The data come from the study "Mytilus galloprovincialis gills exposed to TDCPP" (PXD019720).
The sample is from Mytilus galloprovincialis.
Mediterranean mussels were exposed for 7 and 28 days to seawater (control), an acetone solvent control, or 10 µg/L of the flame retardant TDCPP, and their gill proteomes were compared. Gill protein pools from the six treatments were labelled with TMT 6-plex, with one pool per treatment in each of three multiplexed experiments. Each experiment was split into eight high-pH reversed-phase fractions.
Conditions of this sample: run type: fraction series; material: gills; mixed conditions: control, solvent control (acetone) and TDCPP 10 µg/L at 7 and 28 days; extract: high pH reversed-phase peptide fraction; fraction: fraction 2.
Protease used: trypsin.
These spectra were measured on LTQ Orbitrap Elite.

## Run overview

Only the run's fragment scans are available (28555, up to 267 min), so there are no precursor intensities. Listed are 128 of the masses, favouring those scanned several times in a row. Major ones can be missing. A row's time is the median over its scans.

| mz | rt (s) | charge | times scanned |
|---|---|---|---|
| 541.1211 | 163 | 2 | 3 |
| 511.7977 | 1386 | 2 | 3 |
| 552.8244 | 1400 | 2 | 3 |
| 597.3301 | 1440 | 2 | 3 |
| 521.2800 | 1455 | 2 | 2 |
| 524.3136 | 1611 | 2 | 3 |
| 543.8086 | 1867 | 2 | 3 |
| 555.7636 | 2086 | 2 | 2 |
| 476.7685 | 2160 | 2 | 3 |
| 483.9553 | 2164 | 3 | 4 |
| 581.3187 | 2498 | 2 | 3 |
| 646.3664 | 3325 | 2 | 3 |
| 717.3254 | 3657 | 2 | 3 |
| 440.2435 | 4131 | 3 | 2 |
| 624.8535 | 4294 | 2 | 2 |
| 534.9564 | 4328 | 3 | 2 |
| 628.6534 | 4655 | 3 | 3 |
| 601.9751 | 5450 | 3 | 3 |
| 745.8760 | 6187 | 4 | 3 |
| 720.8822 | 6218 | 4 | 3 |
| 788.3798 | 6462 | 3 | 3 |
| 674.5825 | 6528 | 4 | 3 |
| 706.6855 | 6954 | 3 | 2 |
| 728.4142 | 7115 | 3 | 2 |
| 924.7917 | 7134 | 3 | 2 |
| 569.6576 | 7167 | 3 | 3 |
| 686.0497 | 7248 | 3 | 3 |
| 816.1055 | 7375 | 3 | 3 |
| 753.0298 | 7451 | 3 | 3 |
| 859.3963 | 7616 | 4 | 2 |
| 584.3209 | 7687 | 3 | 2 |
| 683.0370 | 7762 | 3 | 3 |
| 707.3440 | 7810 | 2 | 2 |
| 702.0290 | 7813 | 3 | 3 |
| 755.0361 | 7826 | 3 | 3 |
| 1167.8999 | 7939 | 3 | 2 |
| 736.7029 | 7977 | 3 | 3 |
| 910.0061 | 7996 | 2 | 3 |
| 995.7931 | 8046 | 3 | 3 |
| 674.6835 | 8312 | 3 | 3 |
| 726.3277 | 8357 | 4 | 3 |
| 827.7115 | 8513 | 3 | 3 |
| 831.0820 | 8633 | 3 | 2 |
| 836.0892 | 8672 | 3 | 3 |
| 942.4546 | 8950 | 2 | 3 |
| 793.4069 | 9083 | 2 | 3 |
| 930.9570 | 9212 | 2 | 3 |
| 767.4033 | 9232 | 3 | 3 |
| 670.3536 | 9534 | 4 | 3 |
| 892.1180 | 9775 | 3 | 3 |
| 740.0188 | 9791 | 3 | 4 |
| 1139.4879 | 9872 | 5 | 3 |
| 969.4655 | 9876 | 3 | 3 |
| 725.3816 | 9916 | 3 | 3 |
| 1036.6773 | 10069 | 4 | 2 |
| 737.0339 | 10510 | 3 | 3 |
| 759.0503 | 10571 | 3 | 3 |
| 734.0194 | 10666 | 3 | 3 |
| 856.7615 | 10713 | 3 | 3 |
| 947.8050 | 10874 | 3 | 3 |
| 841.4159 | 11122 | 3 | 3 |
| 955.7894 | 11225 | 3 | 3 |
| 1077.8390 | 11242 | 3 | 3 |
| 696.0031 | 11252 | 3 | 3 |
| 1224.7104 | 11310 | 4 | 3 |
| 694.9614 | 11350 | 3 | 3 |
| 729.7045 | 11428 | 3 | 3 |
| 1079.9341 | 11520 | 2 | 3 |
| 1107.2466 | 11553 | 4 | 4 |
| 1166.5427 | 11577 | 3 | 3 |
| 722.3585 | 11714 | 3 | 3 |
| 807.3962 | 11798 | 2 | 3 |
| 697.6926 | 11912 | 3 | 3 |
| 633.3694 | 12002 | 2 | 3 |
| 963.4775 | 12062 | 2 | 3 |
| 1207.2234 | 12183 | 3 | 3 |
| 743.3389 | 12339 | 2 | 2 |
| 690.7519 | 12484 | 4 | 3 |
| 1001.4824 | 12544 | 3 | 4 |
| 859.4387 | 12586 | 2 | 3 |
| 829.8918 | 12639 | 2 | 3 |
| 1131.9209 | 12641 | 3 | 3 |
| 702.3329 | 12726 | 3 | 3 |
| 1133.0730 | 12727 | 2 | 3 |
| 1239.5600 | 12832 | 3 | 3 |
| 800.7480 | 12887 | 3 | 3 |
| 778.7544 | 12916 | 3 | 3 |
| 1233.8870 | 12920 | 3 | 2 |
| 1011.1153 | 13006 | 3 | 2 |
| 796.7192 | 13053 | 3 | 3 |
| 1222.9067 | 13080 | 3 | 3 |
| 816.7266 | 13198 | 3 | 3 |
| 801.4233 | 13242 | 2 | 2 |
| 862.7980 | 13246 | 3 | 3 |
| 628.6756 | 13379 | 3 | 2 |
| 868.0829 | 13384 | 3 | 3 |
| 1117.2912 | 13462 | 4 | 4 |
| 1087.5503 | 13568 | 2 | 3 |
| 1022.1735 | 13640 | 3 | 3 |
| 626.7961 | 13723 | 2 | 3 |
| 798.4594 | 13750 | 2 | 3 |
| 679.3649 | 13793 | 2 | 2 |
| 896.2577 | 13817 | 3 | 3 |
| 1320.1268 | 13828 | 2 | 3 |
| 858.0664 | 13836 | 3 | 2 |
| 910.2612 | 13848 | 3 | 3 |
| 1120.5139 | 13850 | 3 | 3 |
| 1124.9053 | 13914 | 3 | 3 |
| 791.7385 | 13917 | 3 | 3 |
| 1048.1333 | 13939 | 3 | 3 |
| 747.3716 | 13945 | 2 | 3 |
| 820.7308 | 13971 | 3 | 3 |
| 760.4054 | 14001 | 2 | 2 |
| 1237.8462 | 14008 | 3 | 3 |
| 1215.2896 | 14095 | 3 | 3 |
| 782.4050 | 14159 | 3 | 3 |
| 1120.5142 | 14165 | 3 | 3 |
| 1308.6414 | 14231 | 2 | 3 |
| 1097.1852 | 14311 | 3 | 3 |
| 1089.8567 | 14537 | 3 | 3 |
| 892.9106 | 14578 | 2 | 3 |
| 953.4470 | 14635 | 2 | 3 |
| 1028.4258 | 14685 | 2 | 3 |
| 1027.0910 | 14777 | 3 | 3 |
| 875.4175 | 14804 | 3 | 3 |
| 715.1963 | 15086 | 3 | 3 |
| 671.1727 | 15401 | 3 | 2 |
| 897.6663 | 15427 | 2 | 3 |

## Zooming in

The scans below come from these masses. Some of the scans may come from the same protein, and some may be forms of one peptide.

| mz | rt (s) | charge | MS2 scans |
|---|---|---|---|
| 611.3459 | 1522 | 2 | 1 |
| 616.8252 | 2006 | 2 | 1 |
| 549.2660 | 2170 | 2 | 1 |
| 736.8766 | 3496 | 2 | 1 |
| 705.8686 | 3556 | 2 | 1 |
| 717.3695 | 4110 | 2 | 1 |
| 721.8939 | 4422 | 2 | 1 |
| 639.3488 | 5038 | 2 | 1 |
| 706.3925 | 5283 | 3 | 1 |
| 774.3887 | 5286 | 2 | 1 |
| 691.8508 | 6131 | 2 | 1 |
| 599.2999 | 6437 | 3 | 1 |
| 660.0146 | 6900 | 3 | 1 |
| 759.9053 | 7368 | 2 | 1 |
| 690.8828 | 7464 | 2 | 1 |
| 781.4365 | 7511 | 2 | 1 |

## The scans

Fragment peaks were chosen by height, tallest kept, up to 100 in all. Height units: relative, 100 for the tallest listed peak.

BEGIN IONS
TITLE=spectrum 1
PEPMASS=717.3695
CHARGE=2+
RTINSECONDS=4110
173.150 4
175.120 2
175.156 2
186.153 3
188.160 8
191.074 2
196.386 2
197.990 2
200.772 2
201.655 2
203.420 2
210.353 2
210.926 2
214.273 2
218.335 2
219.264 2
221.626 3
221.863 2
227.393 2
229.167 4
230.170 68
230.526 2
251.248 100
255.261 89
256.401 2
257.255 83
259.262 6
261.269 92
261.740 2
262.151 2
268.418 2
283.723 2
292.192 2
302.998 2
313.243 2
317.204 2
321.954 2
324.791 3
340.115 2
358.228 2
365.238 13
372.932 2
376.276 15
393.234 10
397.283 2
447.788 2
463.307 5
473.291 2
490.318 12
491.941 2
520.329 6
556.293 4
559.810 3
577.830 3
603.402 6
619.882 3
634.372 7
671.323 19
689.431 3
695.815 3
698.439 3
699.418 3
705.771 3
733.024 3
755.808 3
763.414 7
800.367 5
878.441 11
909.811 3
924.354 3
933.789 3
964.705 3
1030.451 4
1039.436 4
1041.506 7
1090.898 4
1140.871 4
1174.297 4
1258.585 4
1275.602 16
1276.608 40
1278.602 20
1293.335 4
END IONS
Candidate: [TMT6plex]-YYDENGSK[TMT6plex] [90%]
Source protein: Glucose-6-phosphate isomerase (MGAL_10B071331, A0A8B6H328)
Fragment annotation: y1 (376.276), y2 (463.307), y3 (520.329), y4 (634.372), y5 (763.414), y6 (878.441), y7 (1041.506), b1 (393.234), b2 (556.293), b3 (671.323), b4 (800.367), a1 (365.238), tag ion (230.170)

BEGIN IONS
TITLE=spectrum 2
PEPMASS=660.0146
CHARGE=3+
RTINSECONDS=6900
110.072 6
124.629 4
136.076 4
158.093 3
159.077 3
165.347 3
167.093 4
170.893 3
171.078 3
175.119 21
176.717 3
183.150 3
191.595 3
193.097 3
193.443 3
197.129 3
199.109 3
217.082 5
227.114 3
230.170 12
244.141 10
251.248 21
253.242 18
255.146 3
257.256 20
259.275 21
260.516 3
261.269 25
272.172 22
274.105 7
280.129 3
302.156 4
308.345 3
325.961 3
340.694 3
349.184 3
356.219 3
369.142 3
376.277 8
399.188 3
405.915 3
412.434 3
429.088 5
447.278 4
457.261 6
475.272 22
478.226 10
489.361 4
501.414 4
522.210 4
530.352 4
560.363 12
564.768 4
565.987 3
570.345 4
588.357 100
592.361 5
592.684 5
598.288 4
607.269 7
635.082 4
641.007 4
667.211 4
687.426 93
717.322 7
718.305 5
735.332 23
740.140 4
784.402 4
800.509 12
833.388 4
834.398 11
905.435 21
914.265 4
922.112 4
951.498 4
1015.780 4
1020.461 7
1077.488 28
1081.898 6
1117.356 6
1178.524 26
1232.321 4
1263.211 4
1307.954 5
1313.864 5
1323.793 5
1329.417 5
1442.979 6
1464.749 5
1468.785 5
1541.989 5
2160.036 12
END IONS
Candidate: [TMT6plex]-ASSLVITGDAVQEESSR [99%]
Source protein: Laminin, alpha 3/5 (MGAL_10B077704, A0A8B6G9Q8)
Fragment annotation: y1 (175.119), y3 (349.184), y4 (478.226), y5 (607.269), y6 (735.332), y7 (834.398), y8 (905.435), y9 (1020.461), y10 (1077.488), y11 (1178.524), b3 (475.272), b4 (588.357), b5 (687.426), b6 (800.509), y1-NH3 (158.093), y2-H2O (244.141), y6-H2O (717.322), y6-NH3 (718.305), b3-H2O (457.261), b4-H2O (570.345), a3 (447.278), a4 (560.363), internal TG (159.077), internal ES (217.082), internal TGD (274.105), tag ion (230.170)

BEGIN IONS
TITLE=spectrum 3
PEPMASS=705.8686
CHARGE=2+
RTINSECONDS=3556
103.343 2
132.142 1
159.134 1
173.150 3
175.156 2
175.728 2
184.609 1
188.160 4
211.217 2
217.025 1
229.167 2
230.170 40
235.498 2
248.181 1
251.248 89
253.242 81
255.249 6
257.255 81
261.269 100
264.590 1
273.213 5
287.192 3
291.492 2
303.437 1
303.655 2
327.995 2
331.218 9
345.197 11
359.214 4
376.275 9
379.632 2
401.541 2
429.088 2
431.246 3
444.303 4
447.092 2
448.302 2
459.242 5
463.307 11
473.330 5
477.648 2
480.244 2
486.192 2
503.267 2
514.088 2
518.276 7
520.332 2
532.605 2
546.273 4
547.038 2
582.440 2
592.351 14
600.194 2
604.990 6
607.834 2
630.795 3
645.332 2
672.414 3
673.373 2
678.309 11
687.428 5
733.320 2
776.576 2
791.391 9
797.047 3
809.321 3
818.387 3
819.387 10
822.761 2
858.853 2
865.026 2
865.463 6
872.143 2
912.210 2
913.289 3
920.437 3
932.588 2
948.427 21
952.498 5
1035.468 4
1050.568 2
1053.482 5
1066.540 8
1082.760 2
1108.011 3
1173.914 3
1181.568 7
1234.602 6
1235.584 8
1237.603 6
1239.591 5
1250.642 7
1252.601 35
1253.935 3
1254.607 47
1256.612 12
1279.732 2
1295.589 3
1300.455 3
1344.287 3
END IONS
Candidate: [TMT6plex]-DNSC[Carbamidomethyl]IESK[TMT6plex] [90%]
Source protein: Uncharacterized protein (MGAL_10B028322, A0A8B6G445)
Fragment annotation: y1 (376.275), y2 (463.307), y3 (592.351), y5 (865.463), y6 (952.498), y7 (1066.540), b1 (345.197), b2 (459.242), b3 (546.273), b5 (819.387), b6 (948.427), b7 (1035.468), y4-H2O (687.428), a2 (431.246), a3 (518.276), a5 (791.391), a6 (920.437), tag ion (230.170)

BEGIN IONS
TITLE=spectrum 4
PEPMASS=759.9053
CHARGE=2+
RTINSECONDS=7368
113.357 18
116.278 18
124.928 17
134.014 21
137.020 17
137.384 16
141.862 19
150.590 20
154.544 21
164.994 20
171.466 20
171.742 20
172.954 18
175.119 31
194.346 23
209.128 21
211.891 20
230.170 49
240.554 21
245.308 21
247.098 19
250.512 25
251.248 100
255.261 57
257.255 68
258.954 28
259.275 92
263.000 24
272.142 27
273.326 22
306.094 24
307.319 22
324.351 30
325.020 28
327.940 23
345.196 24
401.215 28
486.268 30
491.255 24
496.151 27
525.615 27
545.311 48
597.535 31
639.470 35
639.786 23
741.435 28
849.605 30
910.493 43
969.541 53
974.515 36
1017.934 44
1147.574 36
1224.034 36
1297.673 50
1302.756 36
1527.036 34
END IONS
Candidate: [TMT6plex]-DVTPVLDM[Oxidation]VER [90%]
Source protein: Ig-like domain-containing protein (MGAL_10B014430, A0A8B6GQQ8)
Fragment annotation: y1 (175.119), b1 (345.196), b3 (545.311), b5 (741.435), b7 (969.541), y4-CH4SO (486.268), y8-CH4SO (910.493), tag ion (230.170)

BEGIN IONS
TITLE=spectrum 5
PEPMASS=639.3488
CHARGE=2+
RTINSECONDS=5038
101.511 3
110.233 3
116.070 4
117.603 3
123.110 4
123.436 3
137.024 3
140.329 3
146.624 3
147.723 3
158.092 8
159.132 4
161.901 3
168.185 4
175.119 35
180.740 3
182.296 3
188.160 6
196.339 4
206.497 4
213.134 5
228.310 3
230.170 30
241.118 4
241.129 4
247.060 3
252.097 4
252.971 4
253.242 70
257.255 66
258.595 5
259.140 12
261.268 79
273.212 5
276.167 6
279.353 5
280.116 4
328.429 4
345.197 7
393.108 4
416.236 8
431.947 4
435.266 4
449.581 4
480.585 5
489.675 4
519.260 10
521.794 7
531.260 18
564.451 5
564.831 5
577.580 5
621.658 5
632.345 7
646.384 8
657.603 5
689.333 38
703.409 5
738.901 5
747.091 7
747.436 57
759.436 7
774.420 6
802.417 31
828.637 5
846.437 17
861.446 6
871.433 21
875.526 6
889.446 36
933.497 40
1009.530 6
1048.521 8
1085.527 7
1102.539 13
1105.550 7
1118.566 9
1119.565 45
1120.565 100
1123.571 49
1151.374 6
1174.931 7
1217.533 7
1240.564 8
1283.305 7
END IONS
Candidate: [TMT6plex]-DADTGLSITR [99%]
Source protein: Laminin, alpha 3/5 (MGAL_10B077704, A0A8B6G9Q8)
Fragment annotation: y1 (175.119), y2 (276.167), y6 (646.384), y7 (747.436), y9 (933.497), b1 (345.197), b2 (416.236), b3 (531.260), b5 (689.333), b6 (802.417), b7 (889.446), y1-NH3 (158.092), y2-NH3 (259.140), b7-H2O (871.433), a6 (774.420), a7 (861.446), tag ion (230.170)

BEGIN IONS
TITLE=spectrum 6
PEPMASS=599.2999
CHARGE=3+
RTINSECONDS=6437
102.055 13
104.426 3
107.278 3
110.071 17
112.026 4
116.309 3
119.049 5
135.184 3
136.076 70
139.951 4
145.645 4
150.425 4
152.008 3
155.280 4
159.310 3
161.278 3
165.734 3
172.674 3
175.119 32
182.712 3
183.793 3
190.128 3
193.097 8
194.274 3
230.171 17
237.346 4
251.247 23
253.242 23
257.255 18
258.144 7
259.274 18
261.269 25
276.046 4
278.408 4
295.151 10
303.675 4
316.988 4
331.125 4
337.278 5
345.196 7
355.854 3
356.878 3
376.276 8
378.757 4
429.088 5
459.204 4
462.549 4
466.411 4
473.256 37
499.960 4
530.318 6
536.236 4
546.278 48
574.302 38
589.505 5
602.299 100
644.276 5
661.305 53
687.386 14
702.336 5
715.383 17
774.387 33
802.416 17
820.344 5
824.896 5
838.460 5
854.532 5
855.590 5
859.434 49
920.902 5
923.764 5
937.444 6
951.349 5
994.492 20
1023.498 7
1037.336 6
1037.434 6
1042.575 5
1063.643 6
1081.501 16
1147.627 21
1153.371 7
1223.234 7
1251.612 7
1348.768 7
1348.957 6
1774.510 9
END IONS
Candidate: [TMT6plex]-DQEISGYIDYAHR [99%]
Source protein: Cilia- and flagella-associated protein 299 (MGAL_10B025082, A0A8B6FJS1)
Fragment annotation: y1 (175.119), y4 (546.278), y5 (661.305), y6 (774.387), y7 (937.444), y9 (1081.501), b1 (345.196), b2 (473.256), b3 (602.299), b4 (715.383), b5 (802.416), b6 (859.434), y2-NH3 (295.151), y5-NH3 (644.276), a3 (574.302), a4 (687.386), internal ISG (258.144), imm(E) (102.055), imm(H) (110.071), imm(Y) (136.076), tag ion (230.171)

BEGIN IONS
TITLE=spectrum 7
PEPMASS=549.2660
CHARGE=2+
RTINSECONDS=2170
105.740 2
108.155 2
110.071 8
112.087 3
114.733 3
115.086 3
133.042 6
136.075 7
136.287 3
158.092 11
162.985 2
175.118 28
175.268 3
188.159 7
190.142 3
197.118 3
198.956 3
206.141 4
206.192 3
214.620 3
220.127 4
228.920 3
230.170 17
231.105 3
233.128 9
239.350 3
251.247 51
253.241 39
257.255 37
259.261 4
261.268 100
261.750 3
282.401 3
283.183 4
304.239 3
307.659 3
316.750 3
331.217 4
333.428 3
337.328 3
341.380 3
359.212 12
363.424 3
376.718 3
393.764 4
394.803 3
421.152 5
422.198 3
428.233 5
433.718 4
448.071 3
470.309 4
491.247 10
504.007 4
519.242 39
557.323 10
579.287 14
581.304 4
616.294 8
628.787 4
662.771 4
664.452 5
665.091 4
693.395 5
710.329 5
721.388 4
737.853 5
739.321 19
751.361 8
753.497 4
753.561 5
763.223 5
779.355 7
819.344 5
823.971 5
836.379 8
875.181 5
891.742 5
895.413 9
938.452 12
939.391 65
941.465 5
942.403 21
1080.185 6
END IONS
Candidate: [TMT6plex]-EC[Carbamidomethyl]PYGSR [80%]
Source protein: Uncharacterized protein (MGAL_10B015990, A0A8B6BZF5), if the peptide is right
Fragment annotation: y1 (175.118), y5 (579.287), y6 (739.321), b1 (359.212), b2 (519.242), b3 (616.294), b4 (779.355), b5 (836.379), y1-NH3 (158.092), a1 (331.217), a2 (491.247), a4 (751.361), internal C[Carbamidomethyl]PY (421.152), imm(R-NH3) (112.087), imm(C(cam)) (133.042), imm(Y) (136.075), tag ion (230.170)

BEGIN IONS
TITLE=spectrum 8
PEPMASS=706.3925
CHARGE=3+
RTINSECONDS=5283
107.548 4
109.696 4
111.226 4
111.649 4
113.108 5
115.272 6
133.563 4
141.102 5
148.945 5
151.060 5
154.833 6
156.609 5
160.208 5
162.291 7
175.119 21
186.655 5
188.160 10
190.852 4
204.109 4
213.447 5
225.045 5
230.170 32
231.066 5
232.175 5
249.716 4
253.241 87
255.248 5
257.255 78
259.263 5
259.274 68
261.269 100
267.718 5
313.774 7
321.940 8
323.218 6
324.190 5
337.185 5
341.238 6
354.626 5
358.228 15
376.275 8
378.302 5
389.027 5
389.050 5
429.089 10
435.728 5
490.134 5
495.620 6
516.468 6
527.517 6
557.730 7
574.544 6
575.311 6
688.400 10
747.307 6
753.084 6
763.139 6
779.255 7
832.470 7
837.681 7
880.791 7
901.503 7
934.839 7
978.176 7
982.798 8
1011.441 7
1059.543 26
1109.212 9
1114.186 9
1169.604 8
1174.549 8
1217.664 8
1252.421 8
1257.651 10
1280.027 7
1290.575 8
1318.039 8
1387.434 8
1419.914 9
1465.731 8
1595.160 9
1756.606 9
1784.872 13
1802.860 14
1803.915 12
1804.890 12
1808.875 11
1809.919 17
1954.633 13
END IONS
Candidate: [TMT6plex]-QVK[TMT6plex]EDNQEIASLER [85%]
Source protein: Intraflagellar transport protein 74 (MGAL_10B066030, A0A8B6GD36)
Fragment annotation: y1 (175.119), y5 (575.311), y6 (688.400), y9 (1059.543), b1 (358.228), tag ion (230.170)

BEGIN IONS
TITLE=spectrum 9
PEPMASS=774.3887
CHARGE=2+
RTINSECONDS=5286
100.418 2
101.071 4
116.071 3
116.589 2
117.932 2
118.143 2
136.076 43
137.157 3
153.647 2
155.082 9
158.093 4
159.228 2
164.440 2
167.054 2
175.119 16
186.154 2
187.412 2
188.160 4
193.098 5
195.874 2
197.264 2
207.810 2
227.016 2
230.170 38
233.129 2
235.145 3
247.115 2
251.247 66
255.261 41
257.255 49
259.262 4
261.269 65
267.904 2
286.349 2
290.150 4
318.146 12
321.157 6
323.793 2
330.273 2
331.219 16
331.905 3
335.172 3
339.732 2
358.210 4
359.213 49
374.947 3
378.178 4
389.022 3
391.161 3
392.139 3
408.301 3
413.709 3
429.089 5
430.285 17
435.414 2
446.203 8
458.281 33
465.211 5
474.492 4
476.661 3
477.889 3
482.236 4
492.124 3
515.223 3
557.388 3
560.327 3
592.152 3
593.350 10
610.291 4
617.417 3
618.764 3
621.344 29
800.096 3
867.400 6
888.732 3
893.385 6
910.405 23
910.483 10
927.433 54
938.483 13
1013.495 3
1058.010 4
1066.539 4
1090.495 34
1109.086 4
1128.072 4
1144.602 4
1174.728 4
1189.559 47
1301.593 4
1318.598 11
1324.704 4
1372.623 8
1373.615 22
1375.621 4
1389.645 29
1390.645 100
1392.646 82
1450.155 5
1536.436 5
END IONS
Candidate: [TMT6plex]-EVYPGYQSGYR [99%]
Source protein: RRM domain-containing protein (MGAL_10B062529, A0A8B6EXY4)
Fragment annotation: y1 (175.119), y4 (482.236), y5 (610.291), y8 (927.433), y9 (1090.495), y10 (1189.559), b1 (359.213), b2 (458.281), b3 (621.344), b6 (938.483), b7 (1066.539), y1-NH3 (158.093), y2-NH3 (321.157), y3-NH3 (378.178), y4-NH3 (465.211), y8-NH3 (910.405), a1 (331.219), a2 (430.285), a3 (593.350), a6 (910.483), internal YPG (318.146), internal PGYQ (446.203), imm(Q) (101.071), imm(Y) (136.076), tag ion (230.170)

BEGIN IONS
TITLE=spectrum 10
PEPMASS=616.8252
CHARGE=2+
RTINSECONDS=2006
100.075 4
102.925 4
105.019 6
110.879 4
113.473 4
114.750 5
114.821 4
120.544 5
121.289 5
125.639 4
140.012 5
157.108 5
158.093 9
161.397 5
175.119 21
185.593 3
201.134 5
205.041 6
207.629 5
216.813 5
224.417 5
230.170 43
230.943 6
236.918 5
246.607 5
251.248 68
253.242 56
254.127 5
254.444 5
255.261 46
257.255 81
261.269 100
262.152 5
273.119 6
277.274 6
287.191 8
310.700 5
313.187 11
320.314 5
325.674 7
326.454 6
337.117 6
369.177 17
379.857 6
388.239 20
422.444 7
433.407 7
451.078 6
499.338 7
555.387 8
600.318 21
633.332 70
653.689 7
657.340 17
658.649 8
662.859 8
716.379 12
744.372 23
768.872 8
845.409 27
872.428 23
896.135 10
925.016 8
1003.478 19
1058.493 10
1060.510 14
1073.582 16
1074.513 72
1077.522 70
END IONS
Candidate: [TMT6plex]-GTPDGSQVSR [99%]
Source protein: Small subunit ribosomal protein S27 (MGAL_10B079968, A0A8B6C2W0)
Fragment annotation: y1 (175.119), y2 (262.152), y6 (633.332), y8 (845.409), b1 (287.191), b2 (388.239), b4 (600.318), b5 (657.340), b6 (744.372), b7 (872.428), y1-H2O (157.108), y1-NH3 (158.093), a6 (716.379), internal GSQ (273.119), tag ion (230.170)

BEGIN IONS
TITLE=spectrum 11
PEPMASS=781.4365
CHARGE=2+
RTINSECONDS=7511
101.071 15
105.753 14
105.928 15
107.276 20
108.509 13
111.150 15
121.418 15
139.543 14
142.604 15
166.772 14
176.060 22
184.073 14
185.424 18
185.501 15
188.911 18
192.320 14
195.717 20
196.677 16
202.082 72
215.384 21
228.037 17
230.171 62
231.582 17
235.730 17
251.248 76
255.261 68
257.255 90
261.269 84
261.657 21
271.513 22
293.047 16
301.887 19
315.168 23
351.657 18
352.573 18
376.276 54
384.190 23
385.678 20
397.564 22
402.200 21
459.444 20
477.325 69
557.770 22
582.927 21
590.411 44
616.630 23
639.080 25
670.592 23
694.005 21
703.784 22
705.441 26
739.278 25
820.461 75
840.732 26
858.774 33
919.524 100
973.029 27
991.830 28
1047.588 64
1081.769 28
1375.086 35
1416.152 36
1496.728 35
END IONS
Candidate: SNLSIQVDDLTK[TMT6plex] [99%]
Source protein: Shootin-1 (MGAL_10B072167, A0A8B6HQX5)
Fragment annotation: y1 (376.276), y2 (477.325), y3 (590.411), y4 (705.441), y5 (820.461), y6 (919.524), y7 (1047.588), b2 (202.082), b3 (315.168), b4 (402.200), b2-H2O (184.073), b4-H2O (384.190), imm(Q) (101.071), tag ion (230.171)

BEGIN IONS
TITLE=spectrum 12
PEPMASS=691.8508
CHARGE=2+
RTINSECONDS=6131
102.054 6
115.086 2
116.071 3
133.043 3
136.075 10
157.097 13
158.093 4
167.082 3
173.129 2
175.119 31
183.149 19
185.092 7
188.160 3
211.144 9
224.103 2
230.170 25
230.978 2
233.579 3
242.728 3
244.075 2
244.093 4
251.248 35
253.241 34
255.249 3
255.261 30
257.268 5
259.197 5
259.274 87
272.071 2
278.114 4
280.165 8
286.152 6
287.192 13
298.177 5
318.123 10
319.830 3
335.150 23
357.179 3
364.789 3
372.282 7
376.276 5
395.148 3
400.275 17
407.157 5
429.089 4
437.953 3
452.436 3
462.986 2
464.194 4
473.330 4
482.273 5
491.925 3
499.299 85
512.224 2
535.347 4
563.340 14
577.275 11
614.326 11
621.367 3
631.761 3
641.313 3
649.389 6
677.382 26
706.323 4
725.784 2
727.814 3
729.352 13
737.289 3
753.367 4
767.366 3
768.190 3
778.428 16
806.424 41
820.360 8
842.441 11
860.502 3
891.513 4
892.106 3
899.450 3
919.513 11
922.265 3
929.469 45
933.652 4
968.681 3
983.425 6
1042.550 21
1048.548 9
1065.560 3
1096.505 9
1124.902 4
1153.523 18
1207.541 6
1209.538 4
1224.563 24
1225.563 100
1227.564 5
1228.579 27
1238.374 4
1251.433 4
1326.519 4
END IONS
Candidate: [TMT6plex]-GLYNELEC[Carbamidomethyl]R [99%]
Source protein: MIB/HERC2 domain-containing protein (MGAL_10B074151, A0A8B6D8A7)
Fragment annotation: y1 (175.119), y2 (335.150), y3 (464.194), y4 (577.275), y5 (706.323), y6 (820.360), y7 (983.425), y8 (1096.505), b1 (287.192), b2 (400.275), b3 (563.340), b4 (677.382), b5 (806.424), b6 (919.513), b7 (1048.548), y1-NH3 (158.093), y2-NH3 (318.123), a1 (259.197), a2 (372.282), a3 (535.347), a4 (649.389), a5 (778.428), a6 (891.513), internal NEL (357.179), internal YNE (407.157), imm(E) (102.054), imm(C(cam)) (133.043), imm(Y) (136.075), tag ion (230.170)

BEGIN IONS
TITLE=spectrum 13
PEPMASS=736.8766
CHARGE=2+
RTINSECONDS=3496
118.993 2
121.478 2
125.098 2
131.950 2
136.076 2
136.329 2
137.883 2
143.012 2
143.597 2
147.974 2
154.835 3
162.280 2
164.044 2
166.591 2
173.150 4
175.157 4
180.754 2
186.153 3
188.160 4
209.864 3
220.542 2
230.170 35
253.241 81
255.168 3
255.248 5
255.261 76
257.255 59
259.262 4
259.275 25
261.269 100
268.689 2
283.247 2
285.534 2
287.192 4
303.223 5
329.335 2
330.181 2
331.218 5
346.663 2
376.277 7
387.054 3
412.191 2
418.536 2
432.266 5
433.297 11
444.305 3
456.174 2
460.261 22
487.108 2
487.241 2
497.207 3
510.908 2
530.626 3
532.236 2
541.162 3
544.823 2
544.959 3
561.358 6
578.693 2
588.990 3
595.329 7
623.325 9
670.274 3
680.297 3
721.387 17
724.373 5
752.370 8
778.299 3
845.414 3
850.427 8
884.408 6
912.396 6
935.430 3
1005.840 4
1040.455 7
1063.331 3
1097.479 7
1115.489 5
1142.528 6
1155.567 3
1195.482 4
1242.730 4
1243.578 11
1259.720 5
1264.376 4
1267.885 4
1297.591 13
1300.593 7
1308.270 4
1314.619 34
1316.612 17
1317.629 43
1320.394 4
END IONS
Candidate: [TMT6plex]-TEYEC[Carbamidomethyl]QGK[TMT6plex] [99%]
Source protein: Galectin (MGAL_10B059578, A0A8B6BXH8)
Fragment annotation: y1 (376.277), y2 (433.297), y3 (561.358), y4 (721.387), y5 (850.427), y7 (1142.528), b1 (331.218), b2 (460.261), b3 (623.325), b4 (752.370), b5 (912.396), b6 (1040.455), b7 (1097.479), a1 (303.223), a2 (432.266), a3 (595.329), a4 (724.373), a5 (884.408), imm(Y) (136.076), tag ion (230.170)

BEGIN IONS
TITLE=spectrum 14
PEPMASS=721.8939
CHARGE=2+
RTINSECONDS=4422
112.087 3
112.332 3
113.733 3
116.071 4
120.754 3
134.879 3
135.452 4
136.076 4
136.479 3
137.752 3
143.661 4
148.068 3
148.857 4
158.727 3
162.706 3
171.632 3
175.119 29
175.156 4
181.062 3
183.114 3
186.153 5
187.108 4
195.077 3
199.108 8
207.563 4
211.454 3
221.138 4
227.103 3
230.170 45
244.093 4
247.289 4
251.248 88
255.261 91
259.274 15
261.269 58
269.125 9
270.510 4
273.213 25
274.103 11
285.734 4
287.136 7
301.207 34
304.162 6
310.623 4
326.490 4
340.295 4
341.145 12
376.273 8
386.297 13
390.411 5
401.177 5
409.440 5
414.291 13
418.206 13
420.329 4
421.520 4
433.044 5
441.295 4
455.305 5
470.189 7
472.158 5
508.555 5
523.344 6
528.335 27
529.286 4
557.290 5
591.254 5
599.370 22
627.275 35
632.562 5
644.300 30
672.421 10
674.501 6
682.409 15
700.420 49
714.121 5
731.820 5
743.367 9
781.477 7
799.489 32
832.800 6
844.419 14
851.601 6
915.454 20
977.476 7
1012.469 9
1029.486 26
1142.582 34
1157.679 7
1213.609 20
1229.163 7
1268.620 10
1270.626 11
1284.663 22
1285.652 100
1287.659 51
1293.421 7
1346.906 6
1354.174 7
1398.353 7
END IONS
Candidate: [TMT6plex]-ALNATVPENER [99%]
Source protein: a variant or close relative of OTU domain-containing protein (MGAL_10B059313, A0A8B6EVV0)
Fragment annotation: y1 (175.119), y2 (304.162), y3 (418.206), y5 (644.300), y6 (743.367), y7 (844.419), y8 (915.454), y10 (1142.582), b1 (301.207), b2 (414.291), b3 (528.335), b4 (599.370), b5 (700.420), b6 (799.489), y2-NH3 (287.136), y3-NH3 (401.177), y5-NH3 (627.275), y9-NH3 (1012.469), b5-H2O (682.409), b6-H2O (781.477), a1 (273.213), a2 (386.297), a5 (672.421), internal PEN (341.145), internal PENE (470.189), imm(R-NH3) (112.087), tag ion (230.170)

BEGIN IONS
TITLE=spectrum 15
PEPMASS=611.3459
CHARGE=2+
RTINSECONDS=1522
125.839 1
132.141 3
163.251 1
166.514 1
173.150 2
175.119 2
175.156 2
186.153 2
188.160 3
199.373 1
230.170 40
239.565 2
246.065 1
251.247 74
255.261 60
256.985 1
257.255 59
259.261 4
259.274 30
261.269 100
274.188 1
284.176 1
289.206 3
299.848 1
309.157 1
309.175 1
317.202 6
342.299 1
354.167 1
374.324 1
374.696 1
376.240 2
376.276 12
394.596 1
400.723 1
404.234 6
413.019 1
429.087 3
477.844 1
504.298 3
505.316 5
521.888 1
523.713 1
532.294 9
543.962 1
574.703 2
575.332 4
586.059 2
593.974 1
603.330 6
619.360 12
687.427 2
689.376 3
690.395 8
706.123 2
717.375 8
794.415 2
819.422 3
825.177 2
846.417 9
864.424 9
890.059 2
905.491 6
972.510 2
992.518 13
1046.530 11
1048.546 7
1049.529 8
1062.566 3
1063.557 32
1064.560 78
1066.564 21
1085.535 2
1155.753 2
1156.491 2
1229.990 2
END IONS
Candidate: [TMT6plex]-SSQANEK[TMT6plex] [90%]
Source protein: Galectin (MGAL_10B059578, A0A8B6BXH8)
Fragment annotation: y1 (376.276), y2 (505.316), y3 (619.360), y4 (690.395), y6 (905.491), b1 (317.202), b2 (404.234), b3 (532.294), b4 (603.330), b5 (717.375), b6 (846.417), y5-H2O(2+) (400.723), a1 (289.206), a2 (376.240), a3 (504.298), a4 (575.332), a5 (689.376), tag ion (230.170)

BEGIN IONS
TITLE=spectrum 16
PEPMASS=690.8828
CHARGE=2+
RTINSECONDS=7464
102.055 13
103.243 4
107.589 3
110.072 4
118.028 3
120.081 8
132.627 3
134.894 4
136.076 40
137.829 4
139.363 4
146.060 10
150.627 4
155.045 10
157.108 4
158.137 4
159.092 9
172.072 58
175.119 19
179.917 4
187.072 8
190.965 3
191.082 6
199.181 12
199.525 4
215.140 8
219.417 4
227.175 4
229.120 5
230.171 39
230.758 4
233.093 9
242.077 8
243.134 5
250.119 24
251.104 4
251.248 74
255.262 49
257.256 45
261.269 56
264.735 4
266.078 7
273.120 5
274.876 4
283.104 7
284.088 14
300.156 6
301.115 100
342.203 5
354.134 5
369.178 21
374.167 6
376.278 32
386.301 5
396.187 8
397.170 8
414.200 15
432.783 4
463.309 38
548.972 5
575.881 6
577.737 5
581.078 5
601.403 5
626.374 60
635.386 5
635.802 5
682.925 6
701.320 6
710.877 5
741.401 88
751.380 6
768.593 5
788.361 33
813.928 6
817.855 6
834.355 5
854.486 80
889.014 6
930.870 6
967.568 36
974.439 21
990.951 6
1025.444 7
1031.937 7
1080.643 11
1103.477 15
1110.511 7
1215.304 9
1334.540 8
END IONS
Candidate: NGELLLDYSK[TMT6plex] [99%]
Source protein: Glucose-6-phosphate isomerase (MGAL_10B071331, A0A8B6H328)
Fragment annotation: y1 (376.278), y2 (463.309), y3 (626.374), y4 (741.401), y5 (854.486), y6 (967.568), b2 (172.072), b3 (301.115), b4 (414.200), b2-NH3 (155.045), b3-H2O (283.104), b3-NH3 (284.088), b4-H2O (396.187), b4-NH3 (397.170), a3 (273.120), internal GE (187.072), internal LL-CO (199.181), internal EL-CO (215.140), internal LL (227.175), internal LD (229.120), internal YS-H2O (233.093), internal EL (243.134), internal YS (251.104), internal GEL (300.156), internal LLD (342.203), imm(E) (102.055), imm(Y) (136.076), tag ion (230.171)

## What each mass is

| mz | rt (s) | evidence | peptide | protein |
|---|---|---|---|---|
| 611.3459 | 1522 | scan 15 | [TMT6plex]-SSQANEK[TMT6plex] | Galectin (A0A8B6BXH8) |
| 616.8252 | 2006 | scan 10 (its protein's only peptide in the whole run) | [TMT6plex]-GTPDGSQVSR | Small subunit ribosomal protein S27 (A0A8B6C2W0) (rests on one peptide) |
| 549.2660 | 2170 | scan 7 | [TMT6plex]-EC[Carbamidomethyl]PYGSR (uncertain) | Uncharacterized protein (A0A8B6BZF5), if the peptide is right |
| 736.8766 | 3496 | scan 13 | [TMT6plex]-TEYEC[Carbamidomethyl]QGK[TMT6plex] | Galectin (A0A8B6BXH8) |
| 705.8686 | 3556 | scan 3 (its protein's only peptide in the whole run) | [TMT6plex]-DNSC[Carbamidomethyl]IESK[TMT6plex] | Uncharacterized protein (A0A8B6G445) (rests on one peptide) |
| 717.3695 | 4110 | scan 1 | [TMT6plex]-YYDENGSK[TMT6plex] | Glucose-6-phosphate isomerase (A0A8B6H328) |
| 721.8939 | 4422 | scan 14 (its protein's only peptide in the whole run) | [TMT6plex]-ALNATVPENER | a variant or close relative of OTU domain-containing protein (A0A8B6EVV0) (rests on one peptide) |
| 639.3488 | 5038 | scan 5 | [TMT6plex]-DADTGLSITR | Laminin, alpha 3/5 (A0A8B6G9Q8) |
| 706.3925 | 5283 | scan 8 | [TMT6plex]-QVK[TMT6plex]EDNQEIASLER | Intraflagellar transport protein 74 (A0A8B6GD36) |
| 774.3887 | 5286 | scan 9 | [TMT6plex]-EVYPGYQSGYR | RRM domain-containing protein (A0A8B6EXY4) |
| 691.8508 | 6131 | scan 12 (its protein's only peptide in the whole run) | [TMT6plex]-GLYNELEC[Carbamidomethyl]R | MIB/HERC2 domain-containing protein (A0A8B6D8A7) (rests on one peptide) |
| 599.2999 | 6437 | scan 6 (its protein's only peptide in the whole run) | [TMT6plex]-DQEISGYIDYAHR | Cilia- and flagella-associated protein 299 (A0A8B6FJS1) (rests on one peptide) |
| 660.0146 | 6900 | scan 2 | [TMT6plex]-ASSLVITGDAVQEESSR | Laminin, alpha 3/5 (A0A8B6G9Q8) |
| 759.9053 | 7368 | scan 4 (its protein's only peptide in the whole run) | [TMT6plex]-DVTPVLDM[Oxidation]VER | Ig-like domain-containing protein (A0A8B6GQQ8) (rests on one peptide) |
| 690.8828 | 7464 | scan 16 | NGELLLDYSK[TMT6plex] | Glucose-6-phosphate isomerase (A0A8B6H328) |
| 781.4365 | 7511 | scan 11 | SNLSIQVDDLTK[TMT6plex] | Shootin-1 (A0A8B6HQX5) |

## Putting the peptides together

- Scans 1 and 16: 2 peptides of Glucose-6-phosphate isomerase (MGAL_10B071331, A0A8B6H328). These scans cover residues 21-28 and 53-62 of its 561 residues.
- Scans 2 and 5: 2 peptides of Laminin, alpha 3/5 (MGAL_10B077704, A0A8B6G9Q8). These scans cover residues 1725-1734 and 2200-2216 of its 3651 residues.
- Scans 13 and 15: 2 peptides of Galectin (MGAL_10B059578, A0A8B6BXH8). These scans cover residues 30-36 and 119-126 of its 145 residues.